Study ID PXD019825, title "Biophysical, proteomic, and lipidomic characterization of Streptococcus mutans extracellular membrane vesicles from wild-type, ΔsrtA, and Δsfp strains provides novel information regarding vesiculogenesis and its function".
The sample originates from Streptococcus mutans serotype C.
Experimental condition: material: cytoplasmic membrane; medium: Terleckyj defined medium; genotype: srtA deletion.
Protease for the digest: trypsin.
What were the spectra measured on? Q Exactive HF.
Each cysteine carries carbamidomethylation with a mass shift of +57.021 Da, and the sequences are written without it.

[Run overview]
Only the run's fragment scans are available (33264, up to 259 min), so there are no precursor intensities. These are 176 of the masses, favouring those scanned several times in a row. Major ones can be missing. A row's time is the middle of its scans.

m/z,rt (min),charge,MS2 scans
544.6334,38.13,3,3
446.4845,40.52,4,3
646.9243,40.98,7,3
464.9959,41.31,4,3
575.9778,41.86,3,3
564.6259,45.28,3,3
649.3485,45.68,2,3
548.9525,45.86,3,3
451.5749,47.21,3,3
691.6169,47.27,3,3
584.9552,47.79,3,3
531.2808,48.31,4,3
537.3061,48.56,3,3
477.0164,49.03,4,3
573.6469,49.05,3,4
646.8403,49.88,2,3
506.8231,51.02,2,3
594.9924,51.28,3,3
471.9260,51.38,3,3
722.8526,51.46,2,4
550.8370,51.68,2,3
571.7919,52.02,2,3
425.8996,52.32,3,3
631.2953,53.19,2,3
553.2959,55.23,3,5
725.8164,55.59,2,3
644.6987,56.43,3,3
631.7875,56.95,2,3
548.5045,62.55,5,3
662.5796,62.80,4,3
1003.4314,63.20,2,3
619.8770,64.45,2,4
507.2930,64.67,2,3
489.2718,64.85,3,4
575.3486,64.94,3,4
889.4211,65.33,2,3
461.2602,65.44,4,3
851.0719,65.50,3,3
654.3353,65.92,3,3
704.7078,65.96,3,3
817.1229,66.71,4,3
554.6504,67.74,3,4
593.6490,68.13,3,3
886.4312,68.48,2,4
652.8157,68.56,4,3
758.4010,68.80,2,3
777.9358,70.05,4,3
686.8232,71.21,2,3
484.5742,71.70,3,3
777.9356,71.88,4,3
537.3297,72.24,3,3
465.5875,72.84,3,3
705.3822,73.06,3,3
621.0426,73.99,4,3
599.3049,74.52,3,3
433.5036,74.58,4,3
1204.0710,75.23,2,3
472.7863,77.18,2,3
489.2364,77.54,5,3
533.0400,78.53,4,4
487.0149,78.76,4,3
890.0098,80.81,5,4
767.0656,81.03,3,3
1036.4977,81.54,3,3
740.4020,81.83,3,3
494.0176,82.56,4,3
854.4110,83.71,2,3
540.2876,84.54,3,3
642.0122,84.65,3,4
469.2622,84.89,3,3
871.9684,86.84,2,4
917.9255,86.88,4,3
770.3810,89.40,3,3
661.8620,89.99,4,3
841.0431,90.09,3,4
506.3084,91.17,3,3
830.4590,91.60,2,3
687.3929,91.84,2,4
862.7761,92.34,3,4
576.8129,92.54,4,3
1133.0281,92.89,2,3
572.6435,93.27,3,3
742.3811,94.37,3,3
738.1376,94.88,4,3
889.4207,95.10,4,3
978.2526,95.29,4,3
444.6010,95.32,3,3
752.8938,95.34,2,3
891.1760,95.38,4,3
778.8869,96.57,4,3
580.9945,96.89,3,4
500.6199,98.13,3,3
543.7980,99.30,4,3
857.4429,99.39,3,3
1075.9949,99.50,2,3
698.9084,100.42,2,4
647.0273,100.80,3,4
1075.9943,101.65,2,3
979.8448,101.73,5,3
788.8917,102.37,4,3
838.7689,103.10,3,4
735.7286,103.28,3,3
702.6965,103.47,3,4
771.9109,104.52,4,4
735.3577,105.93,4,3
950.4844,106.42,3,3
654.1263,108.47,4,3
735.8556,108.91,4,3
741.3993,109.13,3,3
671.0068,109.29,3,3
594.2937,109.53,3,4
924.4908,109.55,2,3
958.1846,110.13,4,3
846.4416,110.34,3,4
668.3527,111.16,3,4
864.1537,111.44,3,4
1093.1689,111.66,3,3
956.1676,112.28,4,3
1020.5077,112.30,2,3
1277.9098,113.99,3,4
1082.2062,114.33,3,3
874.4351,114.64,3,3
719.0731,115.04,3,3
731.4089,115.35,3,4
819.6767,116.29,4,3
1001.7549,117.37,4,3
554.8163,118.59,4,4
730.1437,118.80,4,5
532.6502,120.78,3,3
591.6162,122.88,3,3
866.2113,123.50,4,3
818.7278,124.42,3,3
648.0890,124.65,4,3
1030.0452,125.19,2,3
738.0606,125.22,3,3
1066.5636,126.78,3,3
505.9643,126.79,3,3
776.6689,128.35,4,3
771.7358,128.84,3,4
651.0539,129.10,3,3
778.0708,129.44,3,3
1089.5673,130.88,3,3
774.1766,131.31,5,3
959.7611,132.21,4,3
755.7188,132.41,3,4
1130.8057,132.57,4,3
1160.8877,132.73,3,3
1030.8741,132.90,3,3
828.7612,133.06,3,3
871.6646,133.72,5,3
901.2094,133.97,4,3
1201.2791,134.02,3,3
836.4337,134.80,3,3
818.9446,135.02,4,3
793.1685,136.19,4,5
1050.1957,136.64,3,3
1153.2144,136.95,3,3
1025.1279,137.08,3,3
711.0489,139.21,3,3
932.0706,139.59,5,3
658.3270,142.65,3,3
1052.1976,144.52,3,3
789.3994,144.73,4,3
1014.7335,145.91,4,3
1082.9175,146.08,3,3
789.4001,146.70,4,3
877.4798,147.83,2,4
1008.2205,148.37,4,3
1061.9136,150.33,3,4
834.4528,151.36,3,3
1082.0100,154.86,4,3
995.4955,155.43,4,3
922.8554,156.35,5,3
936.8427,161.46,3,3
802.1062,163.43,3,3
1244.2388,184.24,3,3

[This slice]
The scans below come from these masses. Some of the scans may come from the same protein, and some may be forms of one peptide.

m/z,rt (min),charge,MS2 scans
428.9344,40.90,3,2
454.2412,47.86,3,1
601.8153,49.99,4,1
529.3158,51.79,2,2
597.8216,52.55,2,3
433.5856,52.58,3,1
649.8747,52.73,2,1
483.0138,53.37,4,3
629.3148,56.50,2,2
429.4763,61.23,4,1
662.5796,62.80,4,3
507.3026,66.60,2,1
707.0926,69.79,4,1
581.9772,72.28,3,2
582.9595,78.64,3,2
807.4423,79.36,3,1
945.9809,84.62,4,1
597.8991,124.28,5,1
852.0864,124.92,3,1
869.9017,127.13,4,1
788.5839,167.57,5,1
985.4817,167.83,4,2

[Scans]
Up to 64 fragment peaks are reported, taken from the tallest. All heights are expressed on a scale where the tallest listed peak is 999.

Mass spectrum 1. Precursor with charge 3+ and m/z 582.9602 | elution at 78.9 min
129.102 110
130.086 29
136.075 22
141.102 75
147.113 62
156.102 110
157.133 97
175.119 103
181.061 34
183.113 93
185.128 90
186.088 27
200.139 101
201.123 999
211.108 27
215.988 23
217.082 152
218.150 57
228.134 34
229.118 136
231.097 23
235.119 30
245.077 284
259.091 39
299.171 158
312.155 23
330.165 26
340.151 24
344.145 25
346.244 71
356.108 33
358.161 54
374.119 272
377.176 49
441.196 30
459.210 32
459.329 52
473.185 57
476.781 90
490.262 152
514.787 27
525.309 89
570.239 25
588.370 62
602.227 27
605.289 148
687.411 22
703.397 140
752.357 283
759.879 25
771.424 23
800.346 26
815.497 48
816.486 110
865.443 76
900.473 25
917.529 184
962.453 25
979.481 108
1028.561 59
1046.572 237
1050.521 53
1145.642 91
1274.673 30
Best hit: DIDEEVETLDELKAK (99%)
Identified fragments: {"147.113": "y1", "218.150": "y2", "346.244": "y3", "459.329": "y4", "588.370": "y5", "703.397": "y6", "816.486": "y7", "917.529": "y8", "1046.572": "y9", "1145.642": "y10", "1274.673": "y11", "759.879": "y13^2", "229.118": "b2", "344.145": "b3", "473.185": "b4", "602.227": "b5", "129.102": "y1-H2O", "130.086": "y1-NH3", "200.139": "y2-H2O", "1028.561": "y9-H2O", "514.787": "y9-H2O^2", "211.108": "b2-H2O", "201.123": "a2", "217.082": "int DE-CO", "231.097": "int ET", "245.077": "int DE", "259.091": "int EE", "312.155": "int VET-H2O", "330.165": "int VET", "340.151": "int IDE-H2O", "356.108": "int DEE-H2O", "358.161": "int IDE", "374.119": "int DEE", "459.210": "int EVET"}

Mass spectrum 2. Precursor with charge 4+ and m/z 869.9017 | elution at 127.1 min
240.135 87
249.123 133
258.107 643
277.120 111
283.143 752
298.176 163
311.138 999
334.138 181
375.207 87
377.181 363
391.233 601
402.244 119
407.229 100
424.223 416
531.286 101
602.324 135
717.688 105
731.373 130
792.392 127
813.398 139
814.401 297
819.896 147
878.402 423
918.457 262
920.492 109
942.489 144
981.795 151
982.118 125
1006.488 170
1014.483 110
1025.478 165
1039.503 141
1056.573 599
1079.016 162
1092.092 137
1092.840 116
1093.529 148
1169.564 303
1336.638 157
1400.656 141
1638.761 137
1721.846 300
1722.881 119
Best hit: AEGFEATDEEIEKEISDLATEYKM(ox)EAEQVR (90%)
Identified fragments: {"402.244": "y3", "531.286": "y4", "602.324": "y5", "731.373": "y6", "878.402": "y7", "1006.488": "y8", "1169.564": "y9", "792.392": "y13^2", "1014.483": "y17^2", "981.795": "y25^3", "1638.761": "y28^2", "1092.840": "y28^3", "258.107": "b3", "814.401": "y7-CH4SO", "334.138": "int EGF"}

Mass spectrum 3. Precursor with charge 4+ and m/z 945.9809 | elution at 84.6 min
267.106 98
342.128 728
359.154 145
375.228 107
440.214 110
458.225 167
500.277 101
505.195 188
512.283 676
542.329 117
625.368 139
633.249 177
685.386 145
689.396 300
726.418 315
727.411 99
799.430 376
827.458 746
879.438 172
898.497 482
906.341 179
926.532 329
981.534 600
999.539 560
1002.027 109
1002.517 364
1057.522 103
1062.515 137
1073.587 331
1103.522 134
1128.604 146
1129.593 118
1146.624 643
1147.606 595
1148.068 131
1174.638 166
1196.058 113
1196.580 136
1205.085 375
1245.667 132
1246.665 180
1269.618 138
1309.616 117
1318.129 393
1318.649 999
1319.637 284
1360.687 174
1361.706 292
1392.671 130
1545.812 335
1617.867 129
Best hit: AGETVKVNVTFPEDYQSADLAGKDATFVTTIHEVK (99%)
Identified fragments: {"375.228": "y3", "512.283": "y4", "625.368": "y5", "726.418": "y6", "827.458": "y7", "926.532": "y8", "1073.587": "y9", "1174.638": "y10", "1245.667": "y11", "1360.687": "y12", "1545.812": "y14", "1002.027": "y19^2", "1147.606": "y21^2", "1205.085": "y22^2", "1269.618": "y23^2", "1318.129": "y24^2", "359.154": "b4", "458.225": "b5", "685.386": "b7", "799.430": "b8", "898.497": "b9", "999.539": "b10", "500.277": "b10^2", "1146.624": "b11", "1057.522": "y20-NH3^2", "1196.580": "y22-NH3^2", "1309.616": "y24-NH3^2", "440.214": "b5-H2O", "981.534": "b10-H2O", "1128.604": "b11-H2O", "1129.593": "b11-NH3", "267.106": "int HE", "342.128": "int PED", "505.195": "int PEDY", "633.249": "int PEDYQ", "1246.665": "y11 13C"}

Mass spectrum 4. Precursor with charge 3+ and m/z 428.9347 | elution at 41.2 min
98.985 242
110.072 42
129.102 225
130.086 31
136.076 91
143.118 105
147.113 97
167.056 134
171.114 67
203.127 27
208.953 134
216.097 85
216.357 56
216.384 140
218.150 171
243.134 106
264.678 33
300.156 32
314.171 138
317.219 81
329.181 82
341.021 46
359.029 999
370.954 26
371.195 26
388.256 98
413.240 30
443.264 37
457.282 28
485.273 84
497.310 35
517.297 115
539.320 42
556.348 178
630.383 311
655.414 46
Best hit: VKTNLVIEAVAK (99%)
Identified fragments: {"147.113": "y1", "218.150": "y2", "317.219": "y3", "388.256": "y4", "517.297": "y5", "630.383": "y6", "443.264": "b4", "556.348": "b5", "655.414": "b6", "129.102": "y1-H2O", "130.086": "y1-NH3", "539.320": "b5-NH3", "300.156": "int EAV", "314.171": "int IEA", "329.181": "int TNL", "371.195": "int EAVA", "413.240": "int VIEA"}

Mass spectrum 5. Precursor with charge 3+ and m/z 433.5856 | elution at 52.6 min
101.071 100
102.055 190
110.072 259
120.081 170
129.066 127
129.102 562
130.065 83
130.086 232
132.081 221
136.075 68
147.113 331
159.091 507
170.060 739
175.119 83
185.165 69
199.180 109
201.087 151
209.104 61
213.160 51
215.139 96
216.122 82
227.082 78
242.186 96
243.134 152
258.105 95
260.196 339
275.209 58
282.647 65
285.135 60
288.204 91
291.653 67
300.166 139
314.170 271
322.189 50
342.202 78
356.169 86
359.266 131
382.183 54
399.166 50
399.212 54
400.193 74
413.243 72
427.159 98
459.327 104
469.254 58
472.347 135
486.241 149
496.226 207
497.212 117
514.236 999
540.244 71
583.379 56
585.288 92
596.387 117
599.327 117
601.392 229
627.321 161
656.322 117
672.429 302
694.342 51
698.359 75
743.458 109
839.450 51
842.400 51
Best hit: ERNNLAELVLK (99%)
Identified fragments: {"147.113": "y1", "260.196": "y2", "359.266": "y3", "472.347": "y4", "601.392": "y5", "672.429": "y6", "400.193": "b3", "514.236": "b4", "627.321": "b5", "698.359": "b6", "129.102": "y1-H2O", "130.086": "y1-NH3", "242.186": "y2-H2O", "583.379": "y5-H2O", "382.183": "b3-H2O", "496.226": "b4-H2O", "497.212": "b4-NH3", "102.055": "a1", "486.241": "a4", "599.327": "a5", "314.170": "int LAE", "342.202": "int ELV", "413.243": "int AELV"}

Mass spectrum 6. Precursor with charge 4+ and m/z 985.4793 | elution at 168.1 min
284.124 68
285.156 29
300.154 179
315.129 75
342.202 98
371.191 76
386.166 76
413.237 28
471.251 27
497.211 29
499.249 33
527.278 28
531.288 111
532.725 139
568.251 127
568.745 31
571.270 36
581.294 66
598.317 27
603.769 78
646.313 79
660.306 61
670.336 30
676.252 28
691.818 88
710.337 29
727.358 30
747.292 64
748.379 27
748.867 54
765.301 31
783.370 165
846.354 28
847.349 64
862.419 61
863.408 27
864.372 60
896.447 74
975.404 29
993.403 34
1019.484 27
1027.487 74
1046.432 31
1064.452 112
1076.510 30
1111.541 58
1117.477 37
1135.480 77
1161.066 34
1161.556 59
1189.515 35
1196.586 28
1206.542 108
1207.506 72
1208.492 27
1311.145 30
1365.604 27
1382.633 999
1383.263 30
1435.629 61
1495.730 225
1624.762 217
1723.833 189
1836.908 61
Best hit: ETAYNDAVEAAAIDLAVANAEIVELPEEMIHDEVQR (99%)
Identified fragments: {"531.288": "y4", "646.313": "y5", "783.370": "y6", "896.447": "y7", "1027.487": "y8", "1382.633": "y11", "691.818": "y11^2", "1495.730": "y12", "499.249": "y12^3", "1624.762": "y13", "1723.833": "y14", "862.419": "y14^2", "1836.908": "y15", "1111.541": "y19^2", "1161.066": "y20^2", "1196.586": "y21^2", "765.301": "b7", "864.372": "b8", "993.403": "b9", "1064.452": "b10", "1135.480": "b11", "1206.542": "b12", "1365.604": "y11-NH3", "284.124": "b3-H2O", "676.252": "b6-H2O", "747.292": "b7-H2O", "846.354": "b8-H2O", "847.349": "b8-NH3", "975.404": "b9-H2O", "1046.432": "b10-H2O", "1117.477": "b11-H2O", "1189.515": "b12-NH3", "285.156": "int VAN", "300.154": "int AVE", "315.129": "int NAE", "342.202": "int IDL", "371.191": "int AVEA", "386.166": "int ANAE", "413.237": "int AIDL"}

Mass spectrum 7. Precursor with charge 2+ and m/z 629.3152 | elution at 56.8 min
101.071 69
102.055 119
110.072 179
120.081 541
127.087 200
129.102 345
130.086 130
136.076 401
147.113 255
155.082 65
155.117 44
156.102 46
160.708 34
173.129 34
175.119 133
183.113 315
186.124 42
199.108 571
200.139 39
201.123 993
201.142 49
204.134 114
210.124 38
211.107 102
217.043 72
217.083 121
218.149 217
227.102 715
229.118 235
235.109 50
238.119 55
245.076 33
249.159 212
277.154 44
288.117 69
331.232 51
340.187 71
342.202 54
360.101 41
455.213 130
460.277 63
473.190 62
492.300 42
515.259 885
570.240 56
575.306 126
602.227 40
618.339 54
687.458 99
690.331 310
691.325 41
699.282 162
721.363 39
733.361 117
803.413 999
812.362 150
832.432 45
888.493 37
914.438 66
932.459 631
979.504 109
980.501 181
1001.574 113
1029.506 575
Best hit: EVPELDDELAK (99%)
Identified fragments: {"147.113": "y1", "218.149": "y2", "331.232": "y3", "460.277": "y4", "575.306": "y5", "690.331": "y6", "803.413": "y7", "932.459": "y8", "1029.506": "y9", "515.259": "y9^2", "229.118": "b2", "455.213": "b4", "129.102": "y1-H2O", "130.086": "y1-NH3", "200.139": "y2-H2O", "914.438": "y8-H2O", "211.107": "b2-H2O", "102.055": "a1", "201.123": "a2", "199.108": "int PE-CO", "217.083": "int DE-CO", "227.102": "int PE", "245.076": "int DE", "340.187": "int PEL", "360.101": "int DDE", "473.190": "int ELDD", "570.240": "int PELDD", "699.282": "int PELDDE"}

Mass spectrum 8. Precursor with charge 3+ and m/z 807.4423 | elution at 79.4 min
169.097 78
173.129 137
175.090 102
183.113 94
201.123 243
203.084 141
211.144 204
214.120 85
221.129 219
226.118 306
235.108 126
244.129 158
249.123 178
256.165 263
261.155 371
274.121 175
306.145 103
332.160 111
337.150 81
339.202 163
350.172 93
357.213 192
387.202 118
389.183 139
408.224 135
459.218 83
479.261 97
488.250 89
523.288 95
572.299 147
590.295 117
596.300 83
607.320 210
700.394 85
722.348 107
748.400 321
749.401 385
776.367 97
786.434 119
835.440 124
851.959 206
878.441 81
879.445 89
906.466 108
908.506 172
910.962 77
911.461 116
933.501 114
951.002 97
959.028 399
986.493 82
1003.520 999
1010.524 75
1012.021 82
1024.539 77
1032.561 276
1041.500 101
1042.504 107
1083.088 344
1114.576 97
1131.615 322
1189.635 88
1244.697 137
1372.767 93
Best hit: GVVTFTISQDKIKPALDQAFNK (99%)
Identified fragments: {"261.155": "y2", "408.224": "y3", "479.261": "y4", "607.320": "y5", "722.348": "y6", "906.466": "y8", "1003.520": "y9", "1131.615": "y10", "1244.697": "y11", "851.959": "y15^2", "908.506": "y16^2", "959.028": "y17^2", "1032.561": "y18^2", "1083.088": "y19^2", "256.165": "b3", "357.213": "b4", "933.501": "b9", "244.129": "y2-NH3", "590.295": "y5-NH3", "986.493": "y9-NH3", "339.202": "b4-H2O", "169.097": "int PA", "173.129": "int VT-CO", "183.113": "int VT-H2O", "201.123": "int VT", "221.129": "int TF-CO", "249.123": "int TF", "332.160": "int TFT-H2O", "350.172": "int TFT", "459.218": "int SQDK", "596.300": "int PALDQA"}

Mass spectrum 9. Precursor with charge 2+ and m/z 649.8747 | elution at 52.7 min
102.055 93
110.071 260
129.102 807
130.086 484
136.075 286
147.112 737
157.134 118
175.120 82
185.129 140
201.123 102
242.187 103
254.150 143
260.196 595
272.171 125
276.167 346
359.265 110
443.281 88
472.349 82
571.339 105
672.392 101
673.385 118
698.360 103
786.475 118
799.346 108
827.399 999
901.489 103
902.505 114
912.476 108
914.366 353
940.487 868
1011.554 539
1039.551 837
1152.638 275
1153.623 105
The same neutral mass as scan 5, at another charge and at about the same time. The peaks in common include that scan's b6, y1, y2, y3 and y4.
Best hit: ERNNLAELVLK (99%)
Identified fragments: {"147.112": "y1", "260.196": "y2", "359.265": "y3", "472.349": "y4", "698.360": "b6", "827.399": "b7", "940.487": "b8", "1039.551": "b9", "1152.638": "b10", "129.102": "y1-H2O", "130.086": "y1-NH3", "242.187": "y2-H2O", "102.055": "a1", "1011.554": "a9", "157.134": "int LA-CO", "185.129": "int LA"}

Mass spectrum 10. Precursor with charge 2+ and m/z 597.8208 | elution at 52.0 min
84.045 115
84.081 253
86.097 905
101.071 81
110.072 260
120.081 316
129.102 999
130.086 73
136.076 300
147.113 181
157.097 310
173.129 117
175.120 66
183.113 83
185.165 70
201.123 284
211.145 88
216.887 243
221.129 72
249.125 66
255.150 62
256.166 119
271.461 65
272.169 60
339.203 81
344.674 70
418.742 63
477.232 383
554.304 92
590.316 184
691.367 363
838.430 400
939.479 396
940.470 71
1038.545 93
Best hit: GVVTFTISQDK (99%)
Identified fragments: {"147.113": "y1", "477.232": "y4", "590.316": "y5", "691.367": "y6", "838.430": "y7", "939.479": "y8", "1038.545": "y9", "157.097": "b2", "256.166": "b3", "130.086": "y1-NH3", "339.203": "b4-H2O", "129.102": "a2", "173.129": "int VT-CO", "183.113": "int VT-H2O", "201.123": "int VT", "221.129": "int TF-CO", "249.125": "int TF", "84.045": "immonium Q-NH3", "84.081": "immonium K-NH3", "86.097": "immonium L/I", "101.071": "immonium Q", "120.081": "immonium F"}

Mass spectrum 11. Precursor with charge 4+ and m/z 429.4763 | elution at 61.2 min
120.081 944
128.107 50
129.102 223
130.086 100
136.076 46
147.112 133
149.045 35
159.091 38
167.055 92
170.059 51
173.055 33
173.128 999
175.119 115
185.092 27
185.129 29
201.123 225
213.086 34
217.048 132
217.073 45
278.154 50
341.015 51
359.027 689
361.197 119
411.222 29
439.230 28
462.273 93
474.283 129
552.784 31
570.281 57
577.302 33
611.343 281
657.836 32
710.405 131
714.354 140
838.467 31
Best hit: SLLSPDM(ox)LKHDIAMK (99%)
Identified fragments: {"147.112": "y1", "278.154": "y2", "462.273": "y4", "577.302": "y5", "714.354": "y6", "657.836": "y11^2", "201.123": "b2", "129.102": "y1-H2O", "130.086": "y1-NH3", "173.128": "a2"}

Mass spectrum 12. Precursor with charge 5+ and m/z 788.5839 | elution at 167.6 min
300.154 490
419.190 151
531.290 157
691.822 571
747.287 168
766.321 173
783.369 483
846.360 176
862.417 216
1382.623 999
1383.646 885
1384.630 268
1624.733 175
The same neutral mass as scan 6, in a different charge state. The peaks in common include that scan's y4, y6, y11, y11^2, y13 and y14^2.
Best hit: ETAYNDAVEAAAIDLAVANAEIVELPEEMIHDEVQR (60%) / anything else (40%)
Identified fragments: {"531.290": "y4", "783.369": "y6", "1382.623": "y11", "691.822": "y11^2", "1624.733": "y13", "862.417": "y14^2", "747.287": "b7-H2O", "846.360": "b8-H2O", "300.154": "int AVE"}

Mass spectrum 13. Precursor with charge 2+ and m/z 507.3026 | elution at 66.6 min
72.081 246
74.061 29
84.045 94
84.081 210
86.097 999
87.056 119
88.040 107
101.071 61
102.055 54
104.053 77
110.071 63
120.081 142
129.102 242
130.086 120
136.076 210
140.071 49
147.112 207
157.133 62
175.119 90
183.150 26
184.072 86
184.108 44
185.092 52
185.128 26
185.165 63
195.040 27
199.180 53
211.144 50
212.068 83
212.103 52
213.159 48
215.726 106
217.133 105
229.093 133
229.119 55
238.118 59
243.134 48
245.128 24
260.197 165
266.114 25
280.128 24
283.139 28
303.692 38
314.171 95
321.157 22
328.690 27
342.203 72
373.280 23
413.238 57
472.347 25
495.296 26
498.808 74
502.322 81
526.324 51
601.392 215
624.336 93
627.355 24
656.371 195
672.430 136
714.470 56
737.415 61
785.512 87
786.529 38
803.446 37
Against scan 9, the neutral mass is about 285.14 Da lighter. Recurring here: scan 9's y1, y2 and y4.
Best hit: NNLAELVLK (99%)
Identified fragments: {"147.112": "y1", "260.197": "y2", "472.347": "y4", "601.392": "y5", "672.430": "y6", "785.512": "y7", "229.093": "b2", "129.102": "y1-H2O", "130.086": "y1-NH3", "212.068": "b2-NH3", "87.056": "a1", "157.133": "int LA-CO", "185.128": "int LA", "185.165": "int LV-CO", "213.159": "int LV", "243.134": "int EL", "314.171": "int LAE", "342.203": "int ELV", "413.238": "int AELV", "72.081": "immonium V", "84.045": "immonium E-H2O", "84.081": "immonium K-NH3", "86.097": "immonium L/I", "102.055": "immonium E"}

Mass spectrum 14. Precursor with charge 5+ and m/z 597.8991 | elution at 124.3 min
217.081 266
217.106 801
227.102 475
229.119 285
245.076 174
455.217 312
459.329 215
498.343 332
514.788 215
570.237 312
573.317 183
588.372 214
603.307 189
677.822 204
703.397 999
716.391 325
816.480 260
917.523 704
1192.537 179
Relative to scan 1, this peptide measures about 1238.60 Da heavier. Shared peaks include scan 1's y4, y5, y6, y7 and y8.
Best hit: EVPELDDELAKDIDEEVETLDELKAK (90%)
Identified fragments: {"459.329": "y4", "588.372": "y5", "703.397": "y6", "816.480": "y7", "917.523": "y8", "573.317": "y10^2", "229.119": "b2", "455.217": "b4", "677.822": "b12^2", "514.788": "y9-H2O^2", "217.081": "int DE-CO", "227.102": "int PE", "245.076": "int DE", "570.237": "int PELDD"}

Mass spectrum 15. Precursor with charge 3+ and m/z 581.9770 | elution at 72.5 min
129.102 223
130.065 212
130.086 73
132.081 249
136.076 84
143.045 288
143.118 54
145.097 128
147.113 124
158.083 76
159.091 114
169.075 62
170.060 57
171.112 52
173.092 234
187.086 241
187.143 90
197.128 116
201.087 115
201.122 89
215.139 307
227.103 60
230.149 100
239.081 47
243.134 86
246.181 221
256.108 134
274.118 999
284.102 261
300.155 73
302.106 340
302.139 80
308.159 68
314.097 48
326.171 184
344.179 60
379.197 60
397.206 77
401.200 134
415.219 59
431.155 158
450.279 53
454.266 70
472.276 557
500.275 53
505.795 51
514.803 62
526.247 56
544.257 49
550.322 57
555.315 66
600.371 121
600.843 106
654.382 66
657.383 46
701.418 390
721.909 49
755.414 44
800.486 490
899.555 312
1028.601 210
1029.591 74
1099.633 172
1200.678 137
Best hit: DWEITAEVVTKPEVK (99%)
Identified fragments: {"147.113": "y1", "246.181": "y2", "472.276": "y4", "600.371": "y5", "701.418": "y6", "800.486": "y7", "899.555": "y8", "450.279": "y8^2", "1028.601": "y9", "514.803": "y9^2", "1099.633": "y10", "550.322": "y10^2", "1200.678": "y11", "600.843": "y11^2", "657.383": "y12^2", "721.909": "y13^2", "431.155": "b3", "129.102": "y1-H2O", "130.086": "y1-NH3", "454.266": "y4-H2O", "505.795": "y9-H2O^2", "284.102": "b2-H2O", "274.118": "a2", "145.097": "int TA-CO", "173.092": "int TA", "187.143": "int IT-CO", "197.128": "int IT-H2O", "201.087": "int AE", "201.122": "int VT", "215.139": "int IT", "227.103": "int PE", "230.149": "int TK", "243.134": "int EI", "300.155": "int AEV", "308.159": "int PEV-H2O", "326.171": "int PEV", "344.179": "int EIT", "401.200": "int TAEV", "415.219": "int EITA", "159.091": "immonium W"}

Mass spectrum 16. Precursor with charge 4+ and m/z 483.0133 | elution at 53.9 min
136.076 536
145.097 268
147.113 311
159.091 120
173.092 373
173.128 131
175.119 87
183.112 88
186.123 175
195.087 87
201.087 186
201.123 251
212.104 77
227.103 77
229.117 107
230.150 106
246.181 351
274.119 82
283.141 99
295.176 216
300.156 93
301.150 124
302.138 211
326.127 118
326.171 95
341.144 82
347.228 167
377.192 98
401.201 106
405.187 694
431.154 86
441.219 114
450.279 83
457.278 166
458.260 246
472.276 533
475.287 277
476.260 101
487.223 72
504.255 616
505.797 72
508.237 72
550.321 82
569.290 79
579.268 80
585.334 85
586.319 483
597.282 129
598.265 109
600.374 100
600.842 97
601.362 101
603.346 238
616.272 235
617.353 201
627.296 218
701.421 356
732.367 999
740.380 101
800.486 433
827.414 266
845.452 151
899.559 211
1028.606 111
Against scan 15, the neutral mass is about 185.11 Da heavier. Shared peaks include scan 15's y5, y6, y7, y8, y8^2, y9, y10^2 and y11^2. Shifted by that mass: scan 15's b3 to 616.272 (b5 here).
Best hit: GKDWEITAEVVTKPEVK (99%)
Identified fragments: {"147.113": "y1", "246.181": "y2", "472.276": "y4", "600.374": "y5", "701.421": "y6", "800.486": "y7", "899.559": "y8", "450.279": "y8^2", "1028.606": "y9", "550.321": "y10^2", "600.842": "y11^2", "186.123": "b2", "301.150": "b3", "616.272": "b5", "505.797": "y9-H2O^2", "283.141": "b3-H2O", "598.265": "b5-H2O", "300.156": "int AEV", "326.171": "int PEV", "401.201": "int TAEV", "431.154": "int DWE", "159.091": "immonium W"}

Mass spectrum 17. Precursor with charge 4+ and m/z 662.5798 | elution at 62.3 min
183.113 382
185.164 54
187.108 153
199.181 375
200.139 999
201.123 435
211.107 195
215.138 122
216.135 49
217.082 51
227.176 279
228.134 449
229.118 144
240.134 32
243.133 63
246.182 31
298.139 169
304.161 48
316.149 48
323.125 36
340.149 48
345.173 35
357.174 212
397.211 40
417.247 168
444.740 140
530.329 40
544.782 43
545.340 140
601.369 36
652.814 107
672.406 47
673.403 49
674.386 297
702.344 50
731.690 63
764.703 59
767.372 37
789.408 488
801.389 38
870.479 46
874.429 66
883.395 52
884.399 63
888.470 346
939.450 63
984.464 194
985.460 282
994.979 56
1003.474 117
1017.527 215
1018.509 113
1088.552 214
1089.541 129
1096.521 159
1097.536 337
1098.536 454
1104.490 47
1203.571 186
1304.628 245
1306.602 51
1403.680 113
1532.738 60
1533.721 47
Best hit: NLEVSVEESKEVTDAEVDEKIER (99%)
Identified fragments: {"304.161": "y2", "417.247": "y3", "545.340": "y4", "674.386": "y5", "789.408": "y6", "888.470": "y7", "444.740": "y7^2", "1017.527": "y8", "1088.552": "y9", "544.782": "y9^2", "1203.571": "y10", "1304.628": "y11", "652.814": "y11^2", "1403.680": "y12", "702.344": "y12^2", "1532.738": "y13", "874.429": "y15^2", "1003.474": "y17^2", "1096.521": "y19^2", "228.134": "b2", "357.174": "b3", "870.479": "y7-H2O", "994.979": "y17-NH3^2", "211.107": "b2-NH3", "340.149": "b3-NH3", "883.395": "b8-NH3", "1097.536": "b10-H2O", "1098.536": "b10-NH3", "200.139": "a2", "183.113": "int VT-H2O", "187.108": "int VS", "201.123": "int VT", "215.138": "int LE-CO", "216.135": "int SK", "217.082": "int ES", "229.118": "int EV", "243.133": "int LE", "298.139": "int EVS-H2O", "316.149": "int EVS", "345.173": "int ESK"}

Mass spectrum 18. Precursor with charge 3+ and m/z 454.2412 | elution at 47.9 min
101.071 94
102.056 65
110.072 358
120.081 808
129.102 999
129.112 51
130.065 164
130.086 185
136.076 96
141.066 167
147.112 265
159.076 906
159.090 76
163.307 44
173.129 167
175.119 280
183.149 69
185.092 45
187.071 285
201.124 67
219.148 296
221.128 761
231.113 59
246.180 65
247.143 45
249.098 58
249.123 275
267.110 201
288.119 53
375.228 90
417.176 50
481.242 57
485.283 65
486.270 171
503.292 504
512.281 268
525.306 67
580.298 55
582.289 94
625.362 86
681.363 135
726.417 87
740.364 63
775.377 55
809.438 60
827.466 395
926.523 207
Compared with scan 3, this peptide measures about 2420.19 Da lighter. Recurring here: that scan's y3, y4, y5, y6, y7 and y8.
Best hit: DATFVTTIHEVK (99%)
Identified fragments: {"147.112": "y1", "246.180": "y2", "375.228": "y3", "512.281": "y4", "625.362": "y5", "726.417": "y6", "827.466": "y7", "926.523": "y8", "187.071": "b2", "288.119": "b3", "129.102": "y1-H2O", "130.086": "y1-NH3", "809.438": "y7-H2O", "417.176": "b4-H2O", "159.076": "a2", "173.129": "int VT-CO", "201.124": "int VT", "219.148": "int FV-CO", "221.128": "int TF-CO", "231.113": "int TF-H2O", "247.143": "int FV", "249.098": "int HE-H2O", "249.123": "int TF", "267.110": "int HE", "481.242": "int TIHE", "102.056": "immonium E", "110.072": "immonium H", "120.081": "immonium F"}

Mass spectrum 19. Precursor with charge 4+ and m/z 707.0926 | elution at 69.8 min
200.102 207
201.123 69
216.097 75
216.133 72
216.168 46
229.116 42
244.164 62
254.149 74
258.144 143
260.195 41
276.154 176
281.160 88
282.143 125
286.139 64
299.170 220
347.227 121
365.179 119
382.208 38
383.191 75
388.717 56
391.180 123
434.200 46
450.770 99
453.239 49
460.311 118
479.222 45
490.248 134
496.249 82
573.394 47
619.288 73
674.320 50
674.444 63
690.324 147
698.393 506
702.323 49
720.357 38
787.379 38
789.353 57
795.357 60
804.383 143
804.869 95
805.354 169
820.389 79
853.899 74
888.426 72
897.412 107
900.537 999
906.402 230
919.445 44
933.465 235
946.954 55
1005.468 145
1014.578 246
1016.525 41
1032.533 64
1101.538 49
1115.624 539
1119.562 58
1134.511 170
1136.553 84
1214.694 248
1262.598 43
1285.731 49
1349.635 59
Best hit: LGDYKNLEVSVEESKEVTDAEVDEK (99%)
Identified fragments: {"276.154": "y2", "391.180": "y3", "490.248": "y4", "619.288": "y5", "690.324": "y6", "805.354": "y7", "906.402": "y8", "1005.468": "y9", "1134.511": "y10", "1262.598": "y11", "1349.635": "y12", "853.899": "y15^2", "897.412": "y16^2", "946.954": "y17^2", "286.139": "b3", "933.465": "b8", "1032.533": "b9", "1119.562": "b10", "795.357": "y14-H2O^2", "258.144": "a3"}
Probable second peptide in the scan: QAVTNPETILSIK [z=2] - b2 200.102, y2 260.195, b3 299.170, y3 347.227, y4 460.311, y5 573.394, y6 674.444, y8 900.537, y9 1014.578, y10 1115.624, y11 1214.694, y12 1285.731

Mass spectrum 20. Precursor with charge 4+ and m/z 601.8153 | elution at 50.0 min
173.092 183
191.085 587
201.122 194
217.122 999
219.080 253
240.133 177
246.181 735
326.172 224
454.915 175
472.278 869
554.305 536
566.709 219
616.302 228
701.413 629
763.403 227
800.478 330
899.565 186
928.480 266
Relative to scan 16, the neutral mass is about 475.21 Da heavier. Shared peaks include scan 16's y2, y4, y6, y7 and y8.
Best hit: SMEKGKDWEITAEVVTKPEVK (90%)
Identified fragments: {"246.181": "y2", "472.278": "y4", "701.413": "y6", "800.478": "y7", "899.565": "y8", "219.080": "b2", "191.085": "a2", "173.092": "int TA", "201.122": "int VT", "326.172": "int PEV"}

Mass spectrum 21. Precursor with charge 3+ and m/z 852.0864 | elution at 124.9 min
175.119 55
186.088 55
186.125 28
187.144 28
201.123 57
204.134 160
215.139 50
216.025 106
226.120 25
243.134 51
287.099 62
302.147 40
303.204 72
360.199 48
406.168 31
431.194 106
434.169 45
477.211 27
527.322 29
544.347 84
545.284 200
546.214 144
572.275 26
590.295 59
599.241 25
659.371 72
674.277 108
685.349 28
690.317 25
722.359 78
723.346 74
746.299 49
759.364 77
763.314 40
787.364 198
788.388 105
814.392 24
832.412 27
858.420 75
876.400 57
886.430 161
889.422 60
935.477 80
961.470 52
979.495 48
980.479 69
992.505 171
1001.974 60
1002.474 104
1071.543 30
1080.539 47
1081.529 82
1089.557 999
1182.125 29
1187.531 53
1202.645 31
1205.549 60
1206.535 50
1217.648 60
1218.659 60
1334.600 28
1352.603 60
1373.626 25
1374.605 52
Best hit: GDNFSLELGSGQFIPGFEDQLVGK (99%)
Identified fragments: {"204.134": "y2", "303.204": "y3", "544.347": "y5", "659.371": "y6", "935.477": "y8", "992.505": "y9", "1089.557": "y10", "545.284": "y10^2", "1202.645": "y11", "287.099": "b3", "434.169": "b4", "763.314": "b7", "876.400": "b8", "1205.549": "b12", "1352.603": "b13", "186.125": "y2-H2O", "527.322": "y5-NH3", "1071.543": "y10-H2O", "746.299": "b7-NH3", "1187.531": "b12-H2O", "1334.600": "b13-H2O", "186.088": "int GQ", "201.123": "int SL", "215.139": "int LE-CO", "243.134": "int LE", "302.147": "int PGF", "431.194": "int PGFE", "674.277": "int PGFEDQ"}

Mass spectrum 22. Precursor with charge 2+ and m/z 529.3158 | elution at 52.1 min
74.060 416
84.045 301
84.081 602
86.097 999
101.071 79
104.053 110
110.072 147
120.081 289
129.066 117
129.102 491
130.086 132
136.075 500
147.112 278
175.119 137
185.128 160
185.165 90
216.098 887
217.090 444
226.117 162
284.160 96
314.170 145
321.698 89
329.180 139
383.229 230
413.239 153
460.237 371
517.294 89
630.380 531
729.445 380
Against scan 4, the neutral mass is about 227.17 Da lighter. Recurring here: scan 4's y1, y5 and y6. Moved by the same mass: that scan's b4 to 216.098 (b2 here), b5 to 329.180 (b3 here).
Best hit: TNLVIEAVAK (99%)
Identified fragments: {"147.112": "y1", "517.294": "y5", "630.380": "y6", "729.445": "y7", "216.098": "b2", "329.180": "b3", "129.102": "y1-H2O", "130.086": "y1-NH3", "74.060": "a1", "314.170": "int IEA", "413.239": "int VIEA", "84.045": "immonium E-H2O", "84.081": "immonium K-NH3", "86.097": "immonium L/I"}

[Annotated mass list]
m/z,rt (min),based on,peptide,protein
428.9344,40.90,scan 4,VKTNLVIEAVAK,tig
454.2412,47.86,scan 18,DATFVTTIHEVK,tig
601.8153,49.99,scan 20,SMEKGKDWEITAEVVTKPEVK,tig
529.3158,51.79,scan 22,TNLVIEAVAK,tig
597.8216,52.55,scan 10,GVVTFTISQDK,tig
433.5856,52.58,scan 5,ERNNLAELVLK,tig
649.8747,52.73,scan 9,ERNNLAELVLK,tig
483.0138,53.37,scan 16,GKDWEITAEVVTKPEVK,tig
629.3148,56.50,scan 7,EVPELDDELAK,tig
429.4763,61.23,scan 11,SLLSPDM(ox)LKHDIAMK,tig
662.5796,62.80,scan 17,NLEVSVEESKEVTDAEVDEKIER,tig
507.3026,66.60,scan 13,NNLAELVLK,tig
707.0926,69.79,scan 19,LGDYKNLEVSVEESKEVTDAEVDEK,tig
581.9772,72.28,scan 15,DWEITAEVVTKPEVK,tig
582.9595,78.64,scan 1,DIDEEVETLDELKAK,tig
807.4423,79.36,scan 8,GVVTFTISQDKIKPALDQAFNK,tig
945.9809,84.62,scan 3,AGETVKVNVTFPEDYQSADLAGKDATFVTTIHEVK,tig
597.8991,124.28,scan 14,EVPELDDELAKDIDEEVETLDELKAK,tig
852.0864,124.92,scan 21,GDNFSLELGSGQFIPGFEDQLVGK,tig
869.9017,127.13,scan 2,AEGFEATDEEIEKEISDLATEYKM(ox)EAEQVR,tig
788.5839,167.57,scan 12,ETAYNDAVEAAAIDLAVANAEIVELPEEMIHDEVQR (uncertain),"tig, if the peptide is right"
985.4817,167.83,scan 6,ETAYNDAVEAAAIDLAVANAEIVELPEEMIHDEVQR,tig

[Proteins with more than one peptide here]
- Scans 1, 2, 3, 4, 5, 6, 7, 8, 9, 10, 11, 13, 14, 15, 16, 17, 18, 19, 20, 21 and 22: 20 peptides of Trigger factor (tig, Q8CWZ6). These scans cover residues 13-34, 97-156, 184-207, 209-243, 246-271, 281-316 and 358-414 of its 427 residues. Scan 12 may belong here too.